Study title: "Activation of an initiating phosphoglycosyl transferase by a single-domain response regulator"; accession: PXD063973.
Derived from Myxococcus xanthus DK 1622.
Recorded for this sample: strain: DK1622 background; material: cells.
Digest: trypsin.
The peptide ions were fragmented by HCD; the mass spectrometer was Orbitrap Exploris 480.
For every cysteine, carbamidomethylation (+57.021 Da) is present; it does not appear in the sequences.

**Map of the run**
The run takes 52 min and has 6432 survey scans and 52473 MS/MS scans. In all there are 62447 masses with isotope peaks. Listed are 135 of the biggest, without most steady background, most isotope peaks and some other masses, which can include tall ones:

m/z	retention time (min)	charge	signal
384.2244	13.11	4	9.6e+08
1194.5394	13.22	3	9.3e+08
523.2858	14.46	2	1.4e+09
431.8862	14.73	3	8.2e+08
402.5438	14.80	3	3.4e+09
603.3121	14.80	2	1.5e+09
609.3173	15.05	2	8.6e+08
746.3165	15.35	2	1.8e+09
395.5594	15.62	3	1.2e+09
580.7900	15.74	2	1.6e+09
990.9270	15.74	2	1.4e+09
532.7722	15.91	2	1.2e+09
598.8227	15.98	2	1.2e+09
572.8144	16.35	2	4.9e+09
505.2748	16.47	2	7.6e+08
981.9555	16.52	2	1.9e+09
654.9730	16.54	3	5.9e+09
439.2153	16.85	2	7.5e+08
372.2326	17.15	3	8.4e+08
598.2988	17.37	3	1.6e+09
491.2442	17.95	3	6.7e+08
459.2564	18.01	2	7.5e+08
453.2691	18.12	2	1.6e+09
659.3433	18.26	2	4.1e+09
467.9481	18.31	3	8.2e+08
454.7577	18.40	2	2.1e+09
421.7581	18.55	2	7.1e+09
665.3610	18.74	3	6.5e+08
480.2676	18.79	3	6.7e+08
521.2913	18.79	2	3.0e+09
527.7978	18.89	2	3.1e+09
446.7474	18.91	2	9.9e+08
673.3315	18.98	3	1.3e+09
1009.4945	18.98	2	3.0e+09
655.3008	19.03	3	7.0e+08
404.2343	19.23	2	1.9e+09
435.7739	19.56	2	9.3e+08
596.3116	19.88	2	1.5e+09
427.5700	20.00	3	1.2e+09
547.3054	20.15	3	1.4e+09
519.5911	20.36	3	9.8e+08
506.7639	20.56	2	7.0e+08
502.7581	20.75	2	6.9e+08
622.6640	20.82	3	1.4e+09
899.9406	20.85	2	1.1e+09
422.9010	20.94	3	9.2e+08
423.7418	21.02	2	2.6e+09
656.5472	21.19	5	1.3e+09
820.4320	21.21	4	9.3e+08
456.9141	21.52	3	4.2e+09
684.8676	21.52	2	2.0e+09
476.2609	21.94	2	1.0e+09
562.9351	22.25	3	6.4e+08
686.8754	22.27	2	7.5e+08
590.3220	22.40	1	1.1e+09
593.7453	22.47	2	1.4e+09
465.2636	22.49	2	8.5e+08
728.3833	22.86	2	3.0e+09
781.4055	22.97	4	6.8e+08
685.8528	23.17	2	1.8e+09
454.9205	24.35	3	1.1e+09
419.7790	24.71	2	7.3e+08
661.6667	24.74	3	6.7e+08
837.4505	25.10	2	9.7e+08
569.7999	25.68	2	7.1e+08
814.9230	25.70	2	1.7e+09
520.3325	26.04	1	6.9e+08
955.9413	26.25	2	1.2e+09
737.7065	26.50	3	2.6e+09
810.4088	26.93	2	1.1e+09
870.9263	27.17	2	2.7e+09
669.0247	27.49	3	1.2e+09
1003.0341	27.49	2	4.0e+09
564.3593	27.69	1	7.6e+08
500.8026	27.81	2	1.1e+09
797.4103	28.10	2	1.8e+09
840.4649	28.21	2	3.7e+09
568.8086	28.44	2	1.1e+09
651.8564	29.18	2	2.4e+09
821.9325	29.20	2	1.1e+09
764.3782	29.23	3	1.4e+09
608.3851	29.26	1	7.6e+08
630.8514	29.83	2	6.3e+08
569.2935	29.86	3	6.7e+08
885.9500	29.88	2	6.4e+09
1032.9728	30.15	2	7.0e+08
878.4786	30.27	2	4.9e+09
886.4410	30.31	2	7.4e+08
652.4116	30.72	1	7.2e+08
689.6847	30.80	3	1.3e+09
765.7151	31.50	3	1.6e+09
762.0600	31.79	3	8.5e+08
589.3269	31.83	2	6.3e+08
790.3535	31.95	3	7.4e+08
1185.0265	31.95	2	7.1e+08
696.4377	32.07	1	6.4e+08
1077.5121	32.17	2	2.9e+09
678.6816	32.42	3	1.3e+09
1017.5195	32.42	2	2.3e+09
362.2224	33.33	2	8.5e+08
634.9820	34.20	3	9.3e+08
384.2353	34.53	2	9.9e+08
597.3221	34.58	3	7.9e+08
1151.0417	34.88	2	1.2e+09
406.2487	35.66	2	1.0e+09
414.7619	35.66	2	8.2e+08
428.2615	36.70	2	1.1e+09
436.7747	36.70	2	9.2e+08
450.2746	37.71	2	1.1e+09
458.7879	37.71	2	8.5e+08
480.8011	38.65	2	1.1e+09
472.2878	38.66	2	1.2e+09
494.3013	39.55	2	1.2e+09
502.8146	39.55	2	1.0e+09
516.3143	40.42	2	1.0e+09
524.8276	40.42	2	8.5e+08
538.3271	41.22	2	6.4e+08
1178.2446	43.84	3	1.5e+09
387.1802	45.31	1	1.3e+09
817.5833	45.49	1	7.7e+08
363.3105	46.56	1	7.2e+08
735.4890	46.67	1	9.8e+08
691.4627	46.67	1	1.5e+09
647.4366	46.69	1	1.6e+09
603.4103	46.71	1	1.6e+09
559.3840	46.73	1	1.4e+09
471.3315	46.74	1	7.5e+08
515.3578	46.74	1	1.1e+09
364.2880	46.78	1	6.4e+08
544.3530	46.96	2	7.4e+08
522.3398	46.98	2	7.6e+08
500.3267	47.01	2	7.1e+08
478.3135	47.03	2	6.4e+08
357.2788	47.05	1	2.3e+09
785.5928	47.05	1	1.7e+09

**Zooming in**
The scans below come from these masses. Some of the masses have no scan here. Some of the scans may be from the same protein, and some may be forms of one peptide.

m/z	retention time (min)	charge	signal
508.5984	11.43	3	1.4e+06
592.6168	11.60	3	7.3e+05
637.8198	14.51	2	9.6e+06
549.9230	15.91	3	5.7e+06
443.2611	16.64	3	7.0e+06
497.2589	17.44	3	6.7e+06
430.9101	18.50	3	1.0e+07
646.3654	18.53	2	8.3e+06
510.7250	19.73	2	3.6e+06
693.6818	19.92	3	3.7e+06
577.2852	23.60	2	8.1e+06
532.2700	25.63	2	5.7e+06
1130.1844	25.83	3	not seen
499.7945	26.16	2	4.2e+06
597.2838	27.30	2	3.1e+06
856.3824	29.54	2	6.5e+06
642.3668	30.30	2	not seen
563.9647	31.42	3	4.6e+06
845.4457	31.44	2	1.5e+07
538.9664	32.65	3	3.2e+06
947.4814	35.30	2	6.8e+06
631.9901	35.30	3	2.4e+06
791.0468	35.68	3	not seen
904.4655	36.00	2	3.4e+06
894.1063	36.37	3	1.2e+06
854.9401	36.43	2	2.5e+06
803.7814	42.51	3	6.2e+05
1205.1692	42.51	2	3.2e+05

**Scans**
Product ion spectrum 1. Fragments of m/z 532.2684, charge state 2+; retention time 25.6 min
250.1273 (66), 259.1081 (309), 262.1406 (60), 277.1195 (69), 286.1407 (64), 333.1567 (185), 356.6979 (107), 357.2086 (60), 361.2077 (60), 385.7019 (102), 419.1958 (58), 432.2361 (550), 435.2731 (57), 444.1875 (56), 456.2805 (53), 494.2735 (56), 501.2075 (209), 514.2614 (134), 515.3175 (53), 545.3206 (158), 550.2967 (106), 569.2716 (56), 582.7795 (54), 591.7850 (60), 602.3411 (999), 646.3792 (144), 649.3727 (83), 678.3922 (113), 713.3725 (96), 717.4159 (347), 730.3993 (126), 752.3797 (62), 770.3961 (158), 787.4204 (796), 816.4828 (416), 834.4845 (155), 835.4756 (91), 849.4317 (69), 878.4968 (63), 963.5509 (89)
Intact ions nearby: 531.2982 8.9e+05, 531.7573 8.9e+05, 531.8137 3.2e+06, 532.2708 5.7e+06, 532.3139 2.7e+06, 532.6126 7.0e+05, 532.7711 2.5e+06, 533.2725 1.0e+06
ID: EFGQGLWAR
Est. probability: 0.99
Not ruled out: none
Protein: Peptidase, M3 (Thimet oligopeptidase) family (MXAN_7104, Q1CWK6)
Ion assignments: 259.1081: b2-H2O, 277.1195: b2, 333.1567: internal FGQ, 385.7019: y7-NH3^2, 432.2361: y3, 444.1875: b4-H2O, 501.2075: b5-H2O, 545.3206: y4, 602.3411: y5, 713.3725: y6-NH3, 730.3993: y6, 770.3961: y7-NH3, 787.4204: y7
Probable co-eluting peptide: VFVAATLVDK/2 at m/z 531.81, with 262.1406: y2, 361.2077: y3, 646.3792: y6, 717.4159: y7, 816.4828: y8, 963.5509: y9

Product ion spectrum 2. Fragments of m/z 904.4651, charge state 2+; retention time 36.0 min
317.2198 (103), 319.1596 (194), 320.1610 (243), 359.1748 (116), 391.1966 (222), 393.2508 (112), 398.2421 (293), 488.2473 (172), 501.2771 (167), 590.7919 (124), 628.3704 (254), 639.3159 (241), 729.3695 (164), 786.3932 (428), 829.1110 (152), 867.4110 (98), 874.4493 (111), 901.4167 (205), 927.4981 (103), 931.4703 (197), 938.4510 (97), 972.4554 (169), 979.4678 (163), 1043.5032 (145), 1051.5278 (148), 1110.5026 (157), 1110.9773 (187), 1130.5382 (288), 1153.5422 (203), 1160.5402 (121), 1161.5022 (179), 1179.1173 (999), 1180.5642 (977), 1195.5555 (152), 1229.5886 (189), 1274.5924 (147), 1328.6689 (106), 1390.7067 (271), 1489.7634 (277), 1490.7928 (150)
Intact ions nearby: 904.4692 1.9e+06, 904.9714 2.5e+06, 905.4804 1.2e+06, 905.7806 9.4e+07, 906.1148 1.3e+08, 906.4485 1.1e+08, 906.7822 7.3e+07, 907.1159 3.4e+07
ID: AIEQVMEHLEPLVTGAA
Est. probability: 0.90
Not ruled out: none
Protein: arsenite-transporting ATPase (MXAN_5817, Q1D069)
Ion assignments: 319.1596: y4, 359.1748: internal QVM, 590.7919: b10^2, 628.3704: y7, 639.3159: b11^2, 938.4510: b8, 1051.5278: b9, 1180.5642: b10, 1390.7067: b12, 1489.7634: b13

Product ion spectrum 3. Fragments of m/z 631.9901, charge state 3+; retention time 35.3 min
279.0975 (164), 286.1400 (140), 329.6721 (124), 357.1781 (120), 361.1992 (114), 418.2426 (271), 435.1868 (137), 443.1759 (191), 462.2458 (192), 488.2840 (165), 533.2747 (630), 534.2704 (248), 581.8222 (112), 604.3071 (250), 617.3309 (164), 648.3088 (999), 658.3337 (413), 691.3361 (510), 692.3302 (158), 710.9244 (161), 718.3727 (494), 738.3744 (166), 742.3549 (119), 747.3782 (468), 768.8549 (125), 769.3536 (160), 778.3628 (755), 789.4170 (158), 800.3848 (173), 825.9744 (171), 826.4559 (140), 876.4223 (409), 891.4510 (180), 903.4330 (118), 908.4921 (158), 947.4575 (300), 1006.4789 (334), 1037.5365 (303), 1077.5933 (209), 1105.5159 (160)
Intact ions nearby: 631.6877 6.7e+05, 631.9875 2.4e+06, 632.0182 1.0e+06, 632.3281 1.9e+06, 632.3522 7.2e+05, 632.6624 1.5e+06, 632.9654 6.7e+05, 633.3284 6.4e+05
ID: GVYDVLAAVDLSSADAATR
Est. probability: 0.99
Not ruled out: none
Protein: Peptidase, M3 (Thimet oligopeptidase) family (MXAN_7104, Q1CWK6)
Ion assignments: 286.1400: internal AVD, 357.1781: internal AAVD, 418.2426: y4, 435.1868: b4, 533.2747: y5, 604.3071: y6, 691.3361: y7, 718.3727: b7, 778.3628: y8, 789.4170: b8, 891.4510: y9, 1006.4789: y10
Probable co-eluting peptide: LMLPESEFAEVDATWR/3 at m/z 631.97, with 361.1992: y2, 462.2458: y3, 648.3088: y5, 747.3782: y6, 800.3848: b7, 876.4223: y7, 947.4575: b8

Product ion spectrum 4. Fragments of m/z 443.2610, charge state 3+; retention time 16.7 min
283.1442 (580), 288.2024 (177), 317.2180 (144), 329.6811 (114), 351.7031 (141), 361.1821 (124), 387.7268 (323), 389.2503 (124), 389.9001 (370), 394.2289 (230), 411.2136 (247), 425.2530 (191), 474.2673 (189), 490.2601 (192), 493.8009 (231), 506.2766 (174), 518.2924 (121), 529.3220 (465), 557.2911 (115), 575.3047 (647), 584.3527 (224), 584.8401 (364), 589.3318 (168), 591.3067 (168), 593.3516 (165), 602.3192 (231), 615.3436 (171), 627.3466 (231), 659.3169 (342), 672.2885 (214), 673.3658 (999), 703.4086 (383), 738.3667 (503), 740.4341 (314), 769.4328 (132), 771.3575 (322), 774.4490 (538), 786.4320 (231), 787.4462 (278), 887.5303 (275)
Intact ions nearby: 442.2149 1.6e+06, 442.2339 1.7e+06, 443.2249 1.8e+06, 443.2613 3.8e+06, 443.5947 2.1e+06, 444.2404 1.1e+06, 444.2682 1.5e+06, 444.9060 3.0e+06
ID: AAQAVLAGTKLER
Est. probability: 0.98
Not ruled out: none
Protein: arsenite-transporting ATPase (MXAN_5817, Q1D069)
Ion assignments: 387.7268: y7^2, 493.8009: y9^2, 529.3220: y10^2, 584.8401: y11-NH3^2, 593.3516: y11^2, 703.4086: y6, 774.4490: y7, 887.5303: y8
Probable co-eluting peptide: VLREELVNAASK/3 at m/z 443.59, with 490.2601: y5, 589.3318: y6, 627.3466: b5, 740.4341: b6

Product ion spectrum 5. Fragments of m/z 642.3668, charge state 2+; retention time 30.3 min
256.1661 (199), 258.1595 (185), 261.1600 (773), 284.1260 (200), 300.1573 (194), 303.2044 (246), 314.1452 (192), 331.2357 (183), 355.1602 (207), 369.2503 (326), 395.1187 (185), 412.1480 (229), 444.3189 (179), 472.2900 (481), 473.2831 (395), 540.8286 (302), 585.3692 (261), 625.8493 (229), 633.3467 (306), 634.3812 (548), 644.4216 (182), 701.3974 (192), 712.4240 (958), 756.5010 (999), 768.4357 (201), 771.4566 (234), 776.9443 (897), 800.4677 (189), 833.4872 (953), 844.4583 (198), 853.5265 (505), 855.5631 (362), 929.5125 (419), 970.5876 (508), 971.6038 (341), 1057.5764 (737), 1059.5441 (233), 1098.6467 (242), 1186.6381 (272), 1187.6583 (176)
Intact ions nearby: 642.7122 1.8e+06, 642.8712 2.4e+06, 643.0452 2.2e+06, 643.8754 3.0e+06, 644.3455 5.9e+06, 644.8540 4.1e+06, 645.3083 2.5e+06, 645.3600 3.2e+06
ID: ANQDVLAQLIAK
Est. probability: 0.99
Not ruled out: none
Protein: Peptidase, M3 (Thimet oligopeptidase) family (MXAN_7104, Q1CWK6)
Ion assignments: 314.1452: b3, 331.2357: y3, 412.1480: b4-NH3, 444.3189: y4, 540.8286: y10-H2O^2, 756.5010: y7, 855.5631: y8, 970.5876: y9, 1098.6467: y10

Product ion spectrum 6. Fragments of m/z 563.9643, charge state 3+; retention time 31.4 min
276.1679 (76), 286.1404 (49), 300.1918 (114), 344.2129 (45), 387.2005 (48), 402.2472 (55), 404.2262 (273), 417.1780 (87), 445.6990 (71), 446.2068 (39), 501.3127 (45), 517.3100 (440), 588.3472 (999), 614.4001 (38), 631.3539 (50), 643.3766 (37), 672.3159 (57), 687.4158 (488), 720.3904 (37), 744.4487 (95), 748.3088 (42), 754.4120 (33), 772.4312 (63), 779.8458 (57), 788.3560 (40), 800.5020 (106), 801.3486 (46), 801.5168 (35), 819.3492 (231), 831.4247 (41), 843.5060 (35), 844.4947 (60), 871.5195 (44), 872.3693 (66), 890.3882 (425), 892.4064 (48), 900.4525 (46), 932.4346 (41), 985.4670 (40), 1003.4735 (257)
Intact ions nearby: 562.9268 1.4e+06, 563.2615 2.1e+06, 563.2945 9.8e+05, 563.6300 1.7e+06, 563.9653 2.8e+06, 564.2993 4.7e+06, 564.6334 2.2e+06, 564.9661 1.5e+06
ID: APGFDTTEALVALQTR
Est. probability: 0.90
Not ruled out: none
Protein: Peptidase, M3 (Thimet oligopeptidase) family (MXAN_7104, Q1CWK6)
Ion assignments: 276.1679: y2, 344.2129: y6^2, 387.2005: y3-NH3, 404.2262: y3, 417.1780: internal PGFD, 517.3100: y4, 588.3472: y5, 687.4158: y6, 800.5020: y7, 801.3486: b8-H2O, 819.3492: b8, 872.3693: b9-H2O, 890.3882: b9, 985.4670: b10-H2O, 1003.4735: b10

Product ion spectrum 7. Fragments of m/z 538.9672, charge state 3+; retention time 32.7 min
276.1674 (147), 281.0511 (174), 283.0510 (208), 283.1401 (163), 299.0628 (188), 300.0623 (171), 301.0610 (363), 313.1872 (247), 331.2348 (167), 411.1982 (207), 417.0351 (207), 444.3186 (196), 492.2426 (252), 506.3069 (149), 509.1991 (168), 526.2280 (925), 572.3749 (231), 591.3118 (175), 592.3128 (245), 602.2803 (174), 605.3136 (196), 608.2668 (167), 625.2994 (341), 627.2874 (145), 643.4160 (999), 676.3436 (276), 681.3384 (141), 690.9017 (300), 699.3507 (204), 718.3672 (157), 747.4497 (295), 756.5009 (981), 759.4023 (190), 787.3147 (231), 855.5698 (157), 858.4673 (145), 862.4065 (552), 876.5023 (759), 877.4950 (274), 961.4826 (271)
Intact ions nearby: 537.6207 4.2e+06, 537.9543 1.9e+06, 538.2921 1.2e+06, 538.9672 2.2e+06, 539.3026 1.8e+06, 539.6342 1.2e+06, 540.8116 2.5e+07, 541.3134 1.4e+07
Relative to scan 5, the neutral mass is about 331.16 Da heavier. Recurring here: that scan's y3, y4, y7 and y8.
ID: AYPANQDVLAQLIAK
Est. probability: 0.99
Not ruled out: none
Protein: Peptidase, M3 (Thimet oligopeptidase) family (MXAN_7104, Q1CWK6)
Ion assignments: 283.1401: internal PAN, 313.1872: internal LAQ, 331.2348: y3, 411.1982: internal PANQ, 444.3186: y4, 526.2280: internal PANQD, 572.3749: y5, 625.2994: internal PANQDV, 627.2874: b6-H2O, 643.4160: y6, 690.9017: y13^2, 756.5009: y7, 855.5698: y8

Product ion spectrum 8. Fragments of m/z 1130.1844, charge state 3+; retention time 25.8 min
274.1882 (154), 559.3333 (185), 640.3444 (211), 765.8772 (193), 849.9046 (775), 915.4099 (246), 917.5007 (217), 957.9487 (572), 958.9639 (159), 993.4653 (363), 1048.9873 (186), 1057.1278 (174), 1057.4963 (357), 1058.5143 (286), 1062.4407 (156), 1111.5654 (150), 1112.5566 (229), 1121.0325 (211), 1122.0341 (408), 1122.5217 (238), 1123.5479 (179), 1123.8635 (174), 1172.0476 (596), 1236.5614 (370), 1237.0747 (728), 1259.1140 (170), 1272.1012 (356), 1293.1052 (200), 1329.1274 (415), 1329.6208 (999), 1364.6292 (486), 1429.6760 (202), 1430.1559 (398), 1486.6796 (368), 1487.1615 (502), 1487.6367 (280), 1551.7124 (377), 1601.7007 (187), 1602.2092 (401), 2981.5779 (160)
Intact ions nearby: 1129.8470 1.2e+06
ID: ALTEDEANAETQQASEPAFEEYRPELYER selected as M+2
Est. probability: 0.90
Not ruled out: none
Protein: Serine/threonine protein kinase (MXAN_3710, Q1D627)
Ion assignments: 765.8772: y11^2, 849.9046: y13^2, 915.4099: b9, 957.9487: y15^2, 993.4653: y16^2, 1048.9873: y17-NH3^2, 1057.4963: y17^2, 1172.0476: y19^2, 1236.5614: y20^2, 1272.1012: y21^2, 1329.1274: y22^2, 1329.6208: y22^2 13C, 1364.6292: y23^2, 1486.6796: y25^2, 1601.7007: y27^2, 1602.2092: y27^2 13C

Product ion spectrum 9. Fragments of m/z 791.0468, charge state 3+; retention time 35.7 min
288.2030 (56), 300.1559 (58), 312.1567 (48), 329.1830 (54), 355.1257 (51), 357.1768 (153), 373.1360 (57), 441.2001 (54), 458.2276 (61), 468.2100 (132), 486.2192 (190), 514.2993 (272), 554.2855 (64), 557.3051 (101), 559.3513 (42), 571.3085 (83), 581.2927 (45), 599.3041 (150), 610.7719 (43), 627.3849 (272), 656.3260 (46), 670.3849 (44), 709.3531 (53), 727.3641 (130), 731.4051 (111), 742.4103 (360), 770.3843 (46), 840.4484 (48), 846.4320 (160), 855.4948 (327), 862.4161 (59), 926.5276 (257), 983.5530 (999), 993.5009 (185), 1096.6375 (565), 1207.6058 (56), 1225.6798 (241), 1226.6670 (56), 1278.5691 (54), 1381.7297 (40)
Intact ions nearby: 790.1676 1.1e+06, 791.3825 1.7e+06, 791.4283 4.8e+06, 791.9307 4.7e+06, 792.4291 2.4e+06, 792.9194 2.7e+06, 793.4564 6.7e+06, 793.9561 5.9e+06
ID: VWQQEVETYDVFDGDTLLGR selected as M+1
Est. probability: 0.90
Not ruled out: none
Protein: Peptidase, M3 (Thimet oligopeptidase) family (MXAN_7104, Q1CWK6)
Ion assignments: 329.1830: y6-NH3^2, 559.3513: y5, 731.4051: y7, 770.3843: b6, 846.4320: y8, 993.5009: y9, 1207.6058: y11, 1278.5691: b10

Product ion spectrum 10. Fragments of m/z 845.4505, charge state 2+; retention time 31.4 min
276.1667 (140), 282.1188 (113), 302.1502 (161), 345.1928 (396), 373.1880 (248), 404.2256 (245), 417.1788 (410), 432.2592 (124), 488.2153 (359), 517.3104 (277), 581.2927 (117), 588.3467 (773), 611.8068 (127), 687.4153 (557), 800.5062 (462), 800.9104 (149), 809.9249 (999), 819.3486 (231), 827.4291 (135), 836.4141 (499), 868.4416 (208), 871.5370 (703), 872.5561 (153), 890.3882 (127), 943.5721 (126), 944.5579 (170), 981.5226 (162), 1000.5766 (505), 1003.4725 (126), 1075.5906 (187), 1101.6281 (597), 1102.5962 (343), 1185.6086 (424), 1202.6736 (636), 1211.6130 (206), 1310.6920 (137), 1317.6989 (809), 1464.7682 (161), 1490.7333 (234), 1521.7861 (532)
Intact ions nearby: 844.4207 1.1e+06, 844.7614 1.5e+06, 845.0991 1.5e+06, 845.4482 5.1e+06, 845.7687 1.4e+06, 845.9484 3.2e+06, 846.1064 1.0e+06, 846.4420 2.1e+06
Same neutral mass as scan 6, at another charge and at about the same time. Recurring here: scan 6's b9, b10, y2, y3, y4, y5, y6 and y7.
ID: APGFDTTEALVALQTR
Est. probability: 0.90
Not ruled out: none
Protein: Peptidase, M3 (Thimet oligopeptidase) family (MXAN_7104, Q1CWK6)
Ion assignments: 276.1667: y2, 302.1502: internal PGF, 345.1928: a4, 373.1880: b4, 404.2256: y3, 417.1788: internal PGFD, 488.2153: b5, 517.3104: y4, 588.3467: y5, 687.4153: y6, 800.5062: y7, 809.9249: y15^2, 819.3486: b8, 871.5370: y8, 890.3882: b9, 1000.5766: y9, 1003.4725: b10, 1101.6281: y10, 1202.6736: y11, 1317.6989: y12, 1464.7682: y13, 1521.7861: y14
Probable co-eluting peptide: SHGIELDNKEVVTELSSLGYDVK/3 at m/z 844.76, with 282.1188: b3, 581.2927: y5, 868.4416: y8, 981.5226: y9, 1211.6130: y11, 1310.6920: y12

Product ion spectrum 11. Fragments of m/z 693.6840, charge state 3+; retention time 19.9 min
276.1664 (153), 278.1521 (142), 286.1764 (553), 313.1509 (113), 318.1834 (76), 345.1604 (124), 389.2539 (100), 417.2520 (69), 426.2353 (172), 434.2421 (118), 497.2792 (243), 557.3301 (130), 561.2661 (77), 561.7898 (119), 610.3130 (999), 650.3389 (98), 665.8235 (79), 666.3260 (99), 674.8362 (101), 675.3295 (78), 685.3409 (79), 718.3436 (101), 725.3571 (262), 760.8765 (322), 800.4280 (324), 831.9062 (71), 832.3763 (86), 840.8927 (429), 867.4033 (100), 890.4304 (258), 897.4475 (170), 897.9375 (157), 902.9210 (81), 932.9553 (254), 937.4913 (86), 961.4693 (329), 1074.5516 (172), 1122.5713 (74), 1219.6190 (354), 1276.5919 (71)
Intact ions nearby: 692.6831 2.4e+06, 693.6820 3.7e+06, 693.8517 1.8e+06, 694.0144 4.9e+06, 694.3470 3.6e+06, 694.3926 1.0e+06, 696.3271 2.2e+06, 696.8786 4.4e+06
ID: TIALCATEPGGAHPNAIETR
Est. probability: 0.99
Not ruled out: none
Protein: Acyl-CoA oxidase/dehydrogenase middle domain-containing protein (MXAN_2379, Q1D9S4)
Ion assignments: 276.1664: y2, 286.1764: b3, 345.1604: internal ALC, 561.7898: y11^2, 610.3130: y12^2, 665.8235: y13-H2O^2, 666.3260: y13-NH3^2, 674.8362: y13^2, 725.3571: y14^2, 760.8765: y15^2, 800.4280: y7, 832.3763: y16-NH3^2, 840.8927: y16^2, 932.9553: y18^2, 937.4913: y8, 1122.5713: y11, 1219.6190: y12

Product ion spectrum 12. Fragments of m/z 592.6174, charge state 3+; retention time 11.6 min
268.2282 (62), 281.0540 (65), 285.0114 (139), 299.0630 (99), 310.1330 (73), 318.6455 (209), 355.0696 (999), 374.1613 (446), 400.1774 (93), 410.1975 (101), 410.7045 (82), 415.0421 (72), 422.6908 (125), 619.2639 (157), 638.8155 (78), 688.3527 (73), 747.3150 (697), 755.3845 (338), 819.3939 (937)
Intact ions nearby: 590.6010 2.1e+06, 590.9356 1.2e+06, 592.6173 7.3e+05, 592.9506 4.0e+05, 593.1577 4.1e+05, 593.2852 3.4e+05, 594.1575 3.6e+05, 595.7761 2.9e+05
ID: HHETNQPIPAEM(+15.99)VEK
Est. probability: 0.90
Not ruled out: none
Protein: Peptidase, M3 (Thimet oligopeptidase) family (MXAN_7104, Q1CWK6)
Ion assignments: 310.1330: b5^2, 374.1613: b6^2, 410.1975: y7^2, 422.6908: b7^2, 619.2639: b5, 747.3150: b6, 819.3939: y7

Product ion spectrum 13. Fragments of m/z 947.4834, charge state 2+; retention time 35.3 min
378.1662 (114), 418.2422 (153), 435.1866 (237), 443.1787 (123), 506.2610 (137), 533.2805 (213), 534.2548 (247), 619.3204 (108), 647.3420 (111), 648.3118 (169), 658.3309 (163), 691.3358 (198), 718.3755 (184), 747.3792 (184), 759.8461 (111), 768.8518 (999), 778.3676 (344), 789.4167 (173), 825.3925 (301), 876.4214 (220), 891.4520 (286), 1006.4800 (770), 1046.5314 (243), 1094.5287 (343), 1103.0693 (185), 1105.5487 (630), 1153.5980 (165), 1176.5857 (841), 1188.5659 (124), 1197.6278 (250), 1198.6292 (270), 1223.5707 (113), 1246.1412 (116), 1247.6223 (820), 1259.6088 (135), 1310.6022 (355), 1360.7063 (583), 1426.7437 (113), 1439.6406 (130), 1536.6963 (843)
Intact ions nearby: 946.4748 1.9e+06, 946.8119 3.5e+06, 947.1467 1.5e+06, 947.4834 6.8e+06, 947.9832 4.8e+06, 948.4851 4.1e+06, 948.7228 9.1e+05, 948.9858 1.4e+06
The same neutral mass as scan 3, in a different charge state and at about the same time. Shared peaks include that scan's b4, b7, b8, y4, y7, y8, y9 and y10.
ID: GVYDVLAAVDLSSADAATR
Est. probability: 0.99
Not ruled out: none
Protein: Peptidase, M3 (Thimet oligopeptidase) family (MXAN_7104, Q1CWK6)
Ion assignments: 378.1662: internal VYD, 418.2422: y4, 435.1866: b4, 506.2610: a5, 534.2548: b5, 647.3420: b6, 691.3358: y7, 718.3755: b7, 778.3676: y8, 789.4167: b8, 891.4520: y9, 1006.4800: y10, 1105.5487: y11, 1176.5857: y12, 1247.6223: y13, 1360.7063: y14
Probable co-eluting peptide: LMLPESEFAEVDATWR/2 at m/z 947.46, with 533.2805: y4, 648.3118: y5, 747.3792: y6, 876.4214: y7, 1094.5287: y9, 1223.5707: y10, 1310.6022: y11, 1439.6406: y12, 1536.6963: y13

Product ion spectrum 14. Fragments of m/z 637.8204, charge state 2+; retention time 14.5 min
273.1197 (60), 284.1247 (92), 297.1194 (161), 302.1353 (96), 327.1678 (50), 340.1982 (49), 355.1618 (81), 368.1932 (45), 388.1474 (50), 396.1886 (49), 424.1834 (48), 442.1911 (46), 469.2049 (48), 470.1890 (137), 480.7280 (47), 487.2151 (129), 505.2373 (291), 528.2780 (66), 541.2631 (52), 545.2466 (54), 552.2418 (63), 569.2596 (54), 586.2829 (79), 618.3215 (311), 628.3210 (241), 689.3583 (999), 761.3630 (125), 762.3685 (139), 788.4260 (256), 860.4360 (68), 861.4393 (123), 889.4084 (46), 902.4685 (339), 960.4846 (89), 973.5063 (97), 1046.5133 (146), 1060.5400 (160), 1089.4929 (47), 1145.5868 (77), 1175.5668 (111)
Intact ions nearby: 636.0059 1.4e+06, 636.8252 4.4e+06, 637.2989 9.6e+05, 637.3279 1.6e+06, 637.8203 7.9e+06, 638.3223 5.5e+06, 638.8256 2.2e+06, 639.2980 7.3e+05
ID: VDSANVALSQDR
Est. probability: 0.99
Not ruled out: none
Protein: Peptidase, M3 (Thimet oligopeptidase) family (MXAN_7104, Q1CWK6)
Ion assignments: 273.1197: y2-NH3, 284.1247: b3-H2O, 302.1353: b3, 355.1618: b4-H2O, 388.1474: internal DSAN, 469.2049: b5-H2O, 470.1890: b5-NH3, 487.2151: b5, 505.2373: y4, 569.2596: b6-NH3, 586.2829: b6, 618.3215: y5, 689.3583: y6, 788.4260: y7, 902.4685: y8, 973.5063: y9, 1060.5400: y10, 1175.5668: y11

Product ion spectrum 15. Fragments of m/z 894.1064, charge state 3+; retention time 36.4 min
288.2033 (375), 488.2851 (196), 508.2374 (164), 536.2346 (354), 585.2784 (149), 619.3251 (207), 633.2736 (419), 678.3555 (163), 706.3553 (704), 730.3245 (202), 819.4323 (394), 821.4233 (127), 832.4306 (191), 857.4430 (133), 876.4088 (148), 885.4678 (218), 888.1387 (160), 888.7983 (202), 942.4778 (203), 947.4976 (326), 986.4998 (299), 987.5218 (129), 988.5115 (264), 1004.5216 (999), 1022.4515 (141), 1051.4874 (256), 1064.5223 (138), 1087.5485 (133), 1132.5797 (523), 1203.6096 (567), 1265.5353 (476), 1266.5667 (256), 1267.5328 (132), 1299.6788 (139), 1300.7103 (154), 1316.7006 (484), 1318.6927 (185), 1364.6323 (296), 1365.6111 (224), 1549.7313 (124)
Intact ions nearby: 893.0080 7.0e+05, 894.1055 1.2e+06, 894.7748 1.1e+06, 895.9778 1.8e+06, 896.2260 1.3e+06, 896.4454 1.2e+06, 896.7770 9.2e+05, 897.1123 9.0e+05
ID: LSGDYPAGNFNEVLAQGQLSMAELR
Est. probability: 0.99
Not ruled out: none
Protein: peptidylprolyl isomerase (MXAN_0469, Q1DF34)
Ion assignments: 288.2033: y2, 488.2851: y4, 508.2374: a5, 536.2346: b5, 619.3251: y5, 706.3553: y6, 819.4323: y7, 821.4233: y15-NH3^2, 947.4976: y8, 986.4998: y9-H2O, 1004.5216: y9, 1022.4515: b10, 1064.5223: y20-NH3^2, 1132.5797: y10, 1203.6096: y11, 1265.5353: b12, 1299.6788: y12-NH3, 1316.7006: y12

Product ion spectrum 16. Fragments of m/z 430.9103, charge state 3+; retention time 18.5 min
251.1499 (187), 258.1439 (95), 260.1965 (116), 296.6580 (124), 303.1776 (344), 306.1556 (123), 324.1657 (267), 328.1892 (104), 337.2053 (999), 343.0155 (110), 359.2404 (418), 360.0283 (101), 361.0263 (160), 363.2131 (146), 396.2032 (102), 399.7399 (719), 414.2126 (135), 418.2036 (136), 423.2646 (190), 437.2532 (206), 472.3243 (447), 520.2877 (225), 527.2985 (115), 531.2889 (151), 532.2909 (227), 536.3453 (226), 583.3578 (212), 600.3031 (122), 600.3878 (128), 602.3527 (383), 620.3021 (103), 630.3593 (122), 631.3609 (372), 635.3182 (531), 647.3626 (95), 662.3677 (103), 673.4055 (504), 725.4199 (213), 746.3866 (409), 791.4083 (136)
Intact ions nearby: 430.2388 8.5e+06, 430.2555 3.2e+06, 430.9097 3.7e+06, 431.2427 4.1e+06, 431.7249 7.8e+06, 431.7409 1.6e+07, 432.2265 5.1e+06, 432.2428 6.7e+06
ID: AKQEYAQLLAR
Est. probability: 0.90
Not ruled out: none
Protein: Peptidase, M3 (Thimet oligopeptidase) family (MXAN_7104, Q1CWK6)
Ion assignments: 359.2404: y3, 472.3243: y4, 583.3578: y5-NH3, 600.3878: y5, 620.3021: b5

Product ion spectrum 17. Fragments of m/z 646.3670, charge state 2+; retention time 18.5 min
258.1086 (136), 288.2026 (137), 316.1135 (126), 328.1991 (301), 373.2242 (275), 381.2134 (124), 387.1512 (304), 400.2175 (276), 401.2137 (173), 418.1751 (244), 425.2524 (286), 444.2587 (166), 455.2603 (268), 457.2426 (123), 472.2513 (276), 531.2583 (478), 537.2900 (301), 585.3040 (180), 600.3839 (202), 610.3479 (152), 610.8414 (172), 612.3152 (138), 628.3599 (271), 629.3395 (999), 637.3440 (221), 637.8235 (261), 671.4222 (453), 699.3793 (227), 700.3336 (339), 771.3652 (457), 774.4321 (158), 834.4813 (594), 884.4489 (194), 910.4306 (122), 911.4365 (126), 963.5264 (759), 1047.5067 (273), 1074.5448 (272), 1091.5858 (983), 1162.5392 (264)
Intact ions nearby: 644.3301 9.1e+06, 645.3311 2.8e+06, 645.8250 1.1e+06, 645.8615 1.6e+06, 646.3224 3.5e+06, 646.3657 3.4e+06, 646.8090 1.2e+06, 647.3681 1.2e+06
ID: AKQEYAQLLAR selected as M+1
Est. probability: 0.99
Not ruled out: none
Protein: Peptidase, M3 (Thimet oligopeptidase) family (MXAN_7104, Q1CWK6)
Ion assignments: 328.1991: b3, 457.2426: b4, 537.2900: y9-H2O^2, 600.3839: y5, 610.3479: y10^2, 637.3440: precursor-NH3^2, 671.4222: y6, 834.4813: y7, 963.5264: y8, 1091.5858: y9

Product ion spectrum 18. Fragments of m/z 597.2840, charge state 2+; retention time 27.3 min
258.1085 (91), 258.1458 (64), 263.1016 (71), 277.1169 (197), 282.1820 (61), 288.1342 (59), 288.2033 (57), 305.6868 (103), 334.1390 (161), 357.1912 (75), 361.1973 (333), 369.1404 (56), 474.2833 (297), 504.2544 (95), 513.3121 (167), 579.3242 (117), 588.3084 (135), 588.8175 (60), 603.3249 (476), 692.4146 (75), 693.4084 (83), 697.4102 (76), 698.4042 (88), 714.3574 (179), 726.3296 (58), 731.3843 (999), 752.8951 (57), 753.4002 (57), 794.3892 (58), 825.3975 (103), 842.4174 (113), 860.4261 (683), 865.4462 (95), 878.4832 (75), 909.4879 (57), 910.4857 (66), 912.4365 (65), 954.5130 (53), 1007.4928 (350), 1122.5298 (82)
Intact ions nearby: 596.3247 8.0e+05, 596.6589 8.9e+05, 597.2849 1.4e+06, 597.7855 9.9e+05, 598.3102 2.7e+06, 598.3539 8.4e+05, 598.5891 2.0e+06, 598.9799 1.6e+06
ID: ADFEQELWR
Est. probability: 0.99
Not ruled out: none
Protein: peptidylprolyl isomerase (MXAN_0469, Q1DF34)
Ion assignments: 258.1085: internal EQ, 263.1016: internal DF, 277.1169: internal FE, 334.1390: b3, 357.1912: y5-H2O^2, 361.1973: y2, 474.2833: y3, 504.2544: y7^2, 603.3249: y4, 714.3574: y5-NH3, 731.3843: y5, 842.4174: y6-H2O, 860.4261: y6, 1007.4928: y7, 1122.5298: y8

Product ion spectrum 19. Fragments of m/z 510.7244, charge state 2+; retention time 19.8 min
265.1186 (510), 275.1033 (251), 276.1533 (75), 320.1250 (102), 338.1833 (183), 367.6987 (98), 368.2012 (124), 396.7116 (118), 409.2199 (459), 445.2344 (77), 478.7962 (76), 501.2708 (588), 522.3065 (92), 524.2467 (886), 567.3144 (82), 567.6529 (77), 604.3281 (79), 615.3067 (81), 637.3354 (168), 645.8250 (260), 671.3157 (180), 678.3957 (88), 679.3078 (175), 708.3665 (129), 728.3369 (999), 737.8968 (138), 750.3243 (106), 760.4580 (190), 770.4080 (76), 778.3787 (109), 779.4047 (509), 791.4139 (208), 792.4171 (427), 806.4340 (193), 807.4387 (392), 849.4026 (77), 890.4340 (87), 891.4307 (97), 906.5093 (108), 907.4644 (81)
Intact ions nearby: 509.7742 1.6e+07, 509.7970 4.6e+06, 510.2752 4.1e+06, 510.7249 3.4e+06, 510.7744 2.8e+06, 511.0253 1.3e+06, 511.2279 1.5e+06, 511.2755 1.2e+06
ID: EYGFDAYR
Est. probability: 0.99
Not ruled out: none
Protein: Peptidase, M3 (Thimet oligopeptidase) family (MXAN_7104, Q1CWK6)
Ion assignments: 265.1186: a2, 275.1033: b2-H2O, 320.1250: internal GFD, 338.1833: y2, 409.2199: y3, 524.2467: y4, 671.3157: y5, 728.3369: y6

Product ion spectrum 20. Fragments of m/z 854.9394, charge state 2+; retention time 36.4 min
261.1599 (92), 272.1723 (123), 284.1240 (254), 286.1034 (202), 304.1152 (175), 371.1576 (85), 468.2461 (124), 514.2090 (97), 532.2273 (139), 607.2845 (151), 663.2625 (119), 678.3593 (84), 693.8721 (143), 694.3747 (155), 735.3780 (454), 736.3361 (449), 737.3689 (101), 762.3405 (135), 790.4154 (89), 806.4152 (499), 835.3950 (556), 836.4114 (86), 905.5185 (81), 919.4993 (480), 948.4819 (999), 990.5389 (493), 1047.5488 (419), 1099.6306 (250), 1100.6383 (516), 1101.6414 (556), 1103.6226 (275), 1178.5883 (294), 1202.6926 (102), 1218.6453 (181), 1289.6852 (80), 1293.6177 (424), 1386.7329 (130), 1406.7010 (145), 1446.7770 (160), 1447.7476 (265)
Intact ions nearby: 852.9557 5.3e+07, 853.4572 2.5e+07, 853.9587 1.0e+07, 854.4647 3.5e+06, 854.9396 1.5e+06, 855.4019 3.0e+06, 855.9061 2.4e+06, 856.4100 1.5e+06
ID: FSSPADLALAGGFLADR selected as M+1
Est. probability: 0.99
Not ruled out: none
Protein: Acyl-CoA oxidase/dehydrogenase middle domain-containing protein (MXAN_2379, Q1D9S4)
Ion assignments: 284.1240: internal PAD, 371.1576: internal SPAD, 468.2461: internal PADLA, 678.3593: y6, 693.8721: y14^2, 694.3747: y14^2 13C, 735.3780: y7, 806.4152: y8, 919.4993: y9, 990.5389: y10, 1103.6226: y11, 1218.6453: y12, 1289.6852: y13, 1386.7329: y14

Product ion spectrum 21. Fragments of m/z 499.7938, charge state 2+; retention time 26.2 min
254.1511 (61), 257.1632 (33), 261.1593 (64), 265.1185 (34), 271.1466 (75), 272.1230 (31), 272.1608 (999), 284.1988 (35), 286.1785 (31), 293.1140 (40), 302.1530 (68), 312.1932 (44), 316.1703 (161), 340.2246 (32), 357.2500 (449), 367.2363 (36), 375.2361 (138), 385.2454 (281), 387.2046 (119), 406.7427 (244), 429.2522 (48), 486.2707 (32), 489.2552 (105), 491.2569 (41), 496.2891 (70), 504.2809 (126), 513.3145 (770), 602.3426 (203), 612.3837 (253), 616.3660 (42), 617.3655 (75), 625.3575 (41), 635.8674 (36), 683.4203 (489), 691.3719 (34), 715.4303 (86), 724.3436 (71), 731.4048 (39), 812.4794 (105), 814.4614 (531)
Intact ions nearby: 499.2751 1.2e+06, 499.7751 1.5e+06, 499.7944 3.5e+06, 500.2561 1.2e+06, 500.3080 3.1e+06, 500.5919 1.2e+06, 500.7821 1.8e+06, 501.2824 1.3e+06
ID: ALMAVPQLR
Est. probability: 0.99
Not ruled out: none
Protein: Serine/threonine protein kinase (MXAN_3710, Q1D627)
Ion assignments: 257.1632: y4^2, 302.1530: internal MAV, 316.1703: b3, 387.2046: b4, 486.2707: b5, 496.2891: y4-NH3, 513.3145: y4, 612.3837: y5, 683.4203: y6, 814.4614: y7

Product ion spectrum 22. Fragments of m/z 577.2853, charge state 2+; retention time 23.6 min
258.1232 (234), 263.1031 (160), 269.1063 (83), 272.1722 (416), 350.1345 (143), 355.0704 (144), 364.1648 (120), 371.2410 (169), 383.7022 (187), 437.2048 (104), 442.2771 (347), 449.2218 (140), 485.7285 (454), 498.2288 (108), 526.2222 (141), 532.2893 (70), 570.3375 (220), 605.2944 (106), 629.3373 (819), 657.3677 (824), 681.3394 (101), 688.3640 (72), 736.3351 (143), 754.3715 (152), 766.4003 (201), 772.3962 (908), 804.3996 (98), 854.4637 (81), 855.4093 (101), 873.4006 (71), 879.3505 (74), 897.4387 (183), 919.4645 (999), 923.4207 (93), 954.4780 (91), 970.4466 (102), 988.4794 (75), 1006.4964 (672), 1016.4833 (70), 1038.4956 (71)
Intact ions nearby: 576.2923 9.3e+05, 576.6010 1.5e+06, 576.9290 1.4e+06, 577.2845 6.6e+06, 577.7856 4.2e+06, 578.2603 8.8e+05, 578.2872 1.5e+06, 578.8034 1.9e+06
ID: FSFDSQAVRP
Est. probability: 0.99
Not ruled out: none
Protein: Peptidase, M3 (Thimet oligopeptidase) family (MXAN_7104, Q1CWK6)
Ion assignments: 263.1031: internal FD, 272.1722: y2, 350.1345: internal SFD, 364.1648: b3-H2O, 371.2410: y3, 442.2771: y4, 570.3375: y5, 657.3677: y6, 772.3962: y7, 919.4645: y8, 988.4794: y9-H2O, 1006.4964: y9, 1038.4956: b9

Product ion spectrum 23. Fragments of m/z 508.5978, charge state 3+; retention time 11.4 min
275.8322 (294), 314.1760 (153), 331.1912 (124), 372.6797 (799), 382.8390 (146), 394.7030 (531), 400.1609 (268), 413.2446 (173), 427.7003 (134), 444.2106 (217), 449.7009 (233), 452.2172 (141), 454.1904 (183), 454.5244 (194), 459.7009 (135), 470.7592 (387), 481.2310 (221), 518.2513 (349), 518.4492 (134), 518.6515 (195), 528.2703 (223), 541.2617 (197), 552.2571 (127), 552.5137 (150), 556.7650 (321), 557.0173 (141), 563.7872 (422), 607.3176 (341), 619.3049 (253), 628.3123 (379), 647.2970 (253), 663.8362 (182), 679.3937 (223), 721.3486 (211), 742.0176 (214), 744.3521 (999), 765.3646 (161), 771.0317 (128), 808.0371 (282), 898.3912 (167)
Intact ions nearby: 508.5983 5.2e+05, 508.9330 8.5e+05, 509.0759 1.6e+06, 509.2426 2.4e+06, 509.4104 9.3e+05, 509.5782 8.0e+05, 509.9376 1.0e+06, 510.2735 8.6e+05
ID: KHNVTVTPEEVDR
Est. probability: 0.90
Not ruled out: none
Protein: peptidylprolyl isomerase (MXAN_0469, Q1DF34)
Ion assignments: 331.1912: b6-H2O^2, 372.6797: y6^2, 518.2513: y4, 563.7872: y10-H2O^2, 647.2970: y5, 679.3937: b6, 744.3521: y6

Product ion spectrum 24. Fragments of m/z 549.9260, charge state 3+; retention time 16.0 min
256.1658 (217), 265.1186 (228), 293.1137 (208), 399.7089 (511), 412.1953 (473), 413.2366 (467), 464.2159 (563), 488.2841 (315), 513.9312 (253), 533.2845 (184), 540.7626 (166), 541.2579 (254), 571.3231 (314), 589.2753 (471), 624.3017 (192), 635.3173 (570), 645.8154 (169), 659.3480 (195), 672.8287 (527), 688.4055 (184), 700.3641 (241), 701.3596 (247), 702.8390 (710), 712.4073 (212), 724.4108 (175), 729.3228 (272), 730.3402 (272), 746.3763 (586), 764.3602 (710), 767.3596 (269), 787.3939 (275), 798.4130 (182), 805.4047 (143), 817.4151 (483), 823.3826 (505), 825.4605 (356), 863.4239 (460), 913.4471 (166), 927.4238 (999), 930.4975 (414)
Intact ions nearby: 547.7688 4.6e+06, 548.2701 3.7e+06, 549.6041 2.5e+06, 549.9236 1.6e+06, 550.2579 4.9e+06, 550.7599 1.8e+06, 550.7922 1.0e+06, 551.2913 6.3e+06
ID: TSDPAYAHDLAETTR
Est. probability: 0.90
Not ruled out: none
Protein: Serine/threonine protein kinase (MXAN_3710, Q1D627)
Ion assignments: 624.3017: y11^2, 672.8287: y12^2, 730.3402: y13^2, 787.3939: y7-H2O, 805.4047: y7
Probable co-eluting peptide: TAYEM(+15.99)ALER/2 at m/z 550.26, with 488.2841: y4, 635.3173: y5, 764.3602: y6, 927.4238: y7

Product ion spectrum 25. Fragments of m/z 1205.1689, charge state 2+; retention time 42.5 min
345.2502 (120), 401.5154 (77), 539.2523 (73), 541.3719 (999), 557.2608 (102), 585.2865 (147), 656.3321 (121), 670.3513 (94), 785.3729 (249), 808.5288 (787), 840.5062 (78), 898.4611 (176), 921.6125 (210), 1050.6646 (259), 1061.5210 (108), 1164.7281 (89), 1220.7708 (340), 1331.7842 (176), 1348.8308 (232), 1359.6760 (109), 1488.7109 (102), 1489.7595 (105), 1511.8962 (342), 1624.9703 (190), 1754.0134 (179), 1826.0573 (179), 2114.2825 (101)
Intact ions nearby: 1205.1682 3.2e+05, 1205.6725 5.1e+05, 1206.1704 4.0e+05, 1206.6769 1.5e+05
ID: VEGGELAELYQGLELPGIPVVVK
Est. probability: 0.50
Not ruled out: VEGGELAELYQGIELPGIPVVVK (0.50)
The sequence fits with Ile and with Leu.
Protein: Serine/threonine protein kinase (MXAN_3710, Q1D627)
Ion assignments (top candidate): 345.2502: y3, 541.3719: y5, 585.2865: b6, 656.3321: b7, 785.3729: b8, 808.5288: y8, 898.4611: b9, 921.6125: y9, 1050.6646: y10, 1061.5210: b10, 1220.7708: y12, 1331.7842: y13-NH3, 1348.8308: y13, 1359.6760: b13, 1488.7109: b14, 1511.8962: y14, 1624.9703: y15, 1754.0134: y16

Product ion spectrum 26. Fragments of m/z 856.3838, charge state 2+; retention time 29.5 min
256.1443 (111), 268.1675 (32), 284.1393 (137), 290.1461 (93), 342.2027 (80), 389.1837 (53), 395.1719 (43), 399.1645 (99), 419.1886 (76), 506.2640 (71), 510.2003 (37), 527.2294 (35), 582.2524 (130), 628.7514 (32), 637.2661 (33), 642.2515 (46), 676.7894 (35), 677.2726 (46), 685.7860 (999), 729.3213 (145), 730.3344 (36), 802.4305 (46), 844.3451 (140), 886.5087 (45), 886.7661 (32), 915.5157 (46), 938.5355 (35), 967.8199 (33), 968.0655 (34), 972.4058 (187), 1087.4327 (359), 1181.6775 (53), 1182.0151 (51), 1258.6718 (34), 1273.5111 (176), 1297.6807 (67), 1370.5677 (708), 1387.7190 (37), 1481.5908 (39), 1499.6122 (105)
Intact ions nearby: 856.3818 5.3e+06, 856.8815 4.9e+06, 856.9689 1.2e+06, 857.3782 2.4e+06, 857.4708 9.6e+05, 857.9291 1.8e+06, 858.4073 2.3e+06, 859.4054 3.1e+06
ID: VLEPWDQDFYEDR
Est. probability: 0.99
Not ruled out: none
Protein: Peptidase, M3 (Thimet oligopeptidase) family (MXAN_7104, Q1CWK6)
Ion assignments: 256.1443: internal PW-CO, 284.1393: internal PW, 290.1461: y2, 342.2027: b3, 399.1645: internal PWD, 419.1886: y3, 582.2524: y4, 628.7514: y9-NH3^2, 637.2661: y9^2, 642.2515: internal PWDQD, 677.2726: y10-NH3^2, 685.7860: y10^2, 729.3213: y5, 844.3451: y6, 972.4058: y7, 1087.4327: y8, 1273.5111: y9, 1370.5677: y10, 1481.5908: y11-H2O, 1499.6122: y11

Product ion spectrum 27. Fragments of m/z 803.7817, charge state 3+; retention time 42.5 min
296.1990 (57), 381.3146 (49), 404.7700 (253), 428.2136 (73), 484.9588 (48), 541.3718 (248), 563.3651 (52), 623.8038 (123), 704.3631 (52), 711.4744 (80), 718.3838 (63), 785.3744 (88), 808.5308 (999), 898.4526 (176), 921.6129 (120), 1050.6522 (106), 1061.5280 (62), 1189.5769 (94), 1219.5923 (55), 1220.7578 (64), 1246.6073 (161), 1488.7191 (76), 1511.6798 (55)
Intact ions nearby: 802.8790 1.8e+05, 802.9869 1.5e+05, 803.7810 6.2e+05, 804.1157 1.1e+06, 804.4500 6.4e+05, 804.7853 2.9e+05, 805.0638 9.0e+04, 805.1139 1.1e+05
ID: VEGGELAELYQGLELPGIPVVVK
Est. probability: 0.45
Not ruled out: VEGGELAELYQGIELPGIPVVVK (0.45)
The sequence fits with Ile and with Leu.
Protein: Serine/threonine protein kinase (MXAN_3710, Q1D627)
Ion assignments (top candidate): 296.1990: internal PVV, 404.7700: y8^2, 428.2136: internal QGLE, 541.3718: y5, 711.4744: y7, 785.3744: b8, 808.5308: y8, 898.4526: b9, 921.6129: y9, 1050.6522: y10, 1061.5280: b10, 1189.5769: b11, 1220.7578: y12, 1246.6073: b12, 1488.7191: b14

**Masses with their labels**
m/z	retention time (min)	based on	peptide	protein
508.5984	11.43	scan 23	KHNVTVTPEEVDR	peptidylprolyl isomerase (Q1DF34)
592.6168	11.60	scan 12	HHETNQPIPAEM(+15.99)VEK	Peptidase, M3 (Thimet oligopeptidase) family (Q1CWK6)
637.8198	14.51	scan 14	VDSANVALSQDR	Peptidase, M3 (Thimet oligopeptidase) family (Q1CWK6)
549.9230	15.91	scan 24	TSDPAYAHDLAETTR	Serine/threonine protein kinase (Q1D627)
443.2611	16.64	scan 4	AAQAVLAGTKLER	arsenite-transporting ATPase (Q1D069)
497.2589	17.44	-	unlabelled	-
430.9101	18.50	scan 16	AKQEYAQLLAR	Peptidase, M3 (Thimet oligopeptidase) family (Q1CWK6)
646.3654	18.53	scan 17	AKQEYAQLLAR selected as M+1	Peptidase, M3 (Thimet oligopeptidase) family (Q1CWK6)
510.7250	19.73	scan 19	EYGFDAYR	Peptidase, M3 (Thimet oligopeptidase) family (Q1CWK6)
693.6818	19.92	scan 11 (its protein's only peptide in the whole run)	TIALCATEPGGAHPNAIETR	Acyl-CoA oxidase/dehydrogenase middle domain-containing protein (Q1D9S4) (rests on one peptide)
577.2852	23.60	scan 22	FSFDSQAVRP	Peptidase, M3 (Thimet oligopeptidase) family (Q1CWK6)
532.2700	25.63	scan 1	EFGQGLWAR	Peptidase, M3 (Thimet oligopeptidase) family (Q1CWK6)
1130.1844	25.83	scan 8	ALTEDEANAETQQASEPAFEEYRPELYER selected as M+2	Serine/threonine protein kinase (Q1D627)
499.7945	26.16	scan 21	ALMAVPQLR	Serine/threonine protein kinase (Q1D627)
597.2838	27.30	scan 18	ADFEQELWR	peptidylprolyl isomerase (Q1DF34)
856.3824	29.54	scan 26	VLEPWDQDFYEDR	Peptidase, M3 (Thimet oligopeptidase) family (Q1CWK6)
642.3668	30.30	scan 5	ANQDVLAQLIAK	Peptidase, M3 (Thimet oligopeptidase) family (Q1CWK6)
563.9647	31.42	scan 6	APGFDTTEALVALQTR	Peptidase, M3 (Thimet oligopeptidase) family (Q1CWK6)
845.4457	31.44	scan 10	APGFDTTEALVALQTR	Peptidase, M3 (Thimet oligopeptidase) family (Q1CWK6)
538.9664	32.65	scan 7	AYPANQDVLAQLIAK	Peptidase, M3 (Thimet oligopeptidase) family (Q1CWK6)
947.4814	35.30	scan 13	GVYDVLAAVDLSSADAATR	Peptidase, M3 (Thimet oligopeptidase) family (Q1CWK6)
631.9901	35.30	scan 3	GVYDVLAAVDLSSADAATR	Peptidase, M3 (Thimet oligopeptidase) family (Q1CWK6)
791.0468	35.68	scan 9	VWQQEVETYDVFDGDTLLGR selected as M+1	Peptidase, M3 (Thimet oligopeptidase) family (Q1CWK6)
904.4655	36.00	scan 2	AIEQVMEHLEPLVTGAA	arsenite-transporting ATPase (Q1D069)
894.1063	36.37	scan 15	LSGDYPAGNFNEVLAQGQLSMAELR	peptidylprolyl isomerase (Q1DF34)
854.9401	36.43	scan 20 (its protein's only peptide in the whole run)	FSSPADLALAGGFLADR selected as M+1	Acyl-CoA oxidase/dehydrogenase middle domain-containing protein (Q1D9S4) (rests on one peptide)
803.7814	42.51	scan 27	VEGGELAELYQGLELPGIPVVVK (I or L uncertain)	Serine/threonine protein kinase (Q1D627)
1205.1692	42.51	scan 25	VEGGELAELYQGLELPGIPVVVK (I or L uncertain)	Serine/threonine protein kinase (Q1D627)

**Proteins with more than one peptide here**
- Scans 1, 3, 5, 6, 7, 9, 10, 12, 13, 14, 16, 17, 19, 22 and 26: 12 peptides of Peptidase, M3 (Thimet oligopeptidase) family (MXAN_7104, Q1CWK6). These scans cover residues 88-118, 227-241, 285-295, 305-317, 323-332, 363-382, 489-503, 509-517, 533-548 and 631-638 of its 644 residues.
- Scans 2 and 4: 2 peptides of arsenite-transporting ATPase (MXAN_5817, Q1D069). These scans cover residues 270-282 and 303-319 of its 319 residues.
- Scans 8, 21, 24, 25 and 27: 4 peptides of Serine/threonine protein kinase (MXAN_3710, Q1D627). These scans cover residues 32-54, 60-74, 175-183 and 356-384 of its 718 residues.
- Scans 11 and 20: 2 peptides of Acyl-CoA oxidase/dehydrogenase middle domain-containing protein (MXAN_2379, Q1D9S4). These scans cover residues 35-51 and 76-95 of its 313 residues.
- Scans 15, 18 and 23: 3 peptides of peptidylprolyl isomerase (MXAN_0469, Q1DF34). These scans cover residues 67-75, 113-125 and 130-154 of its 349 residues.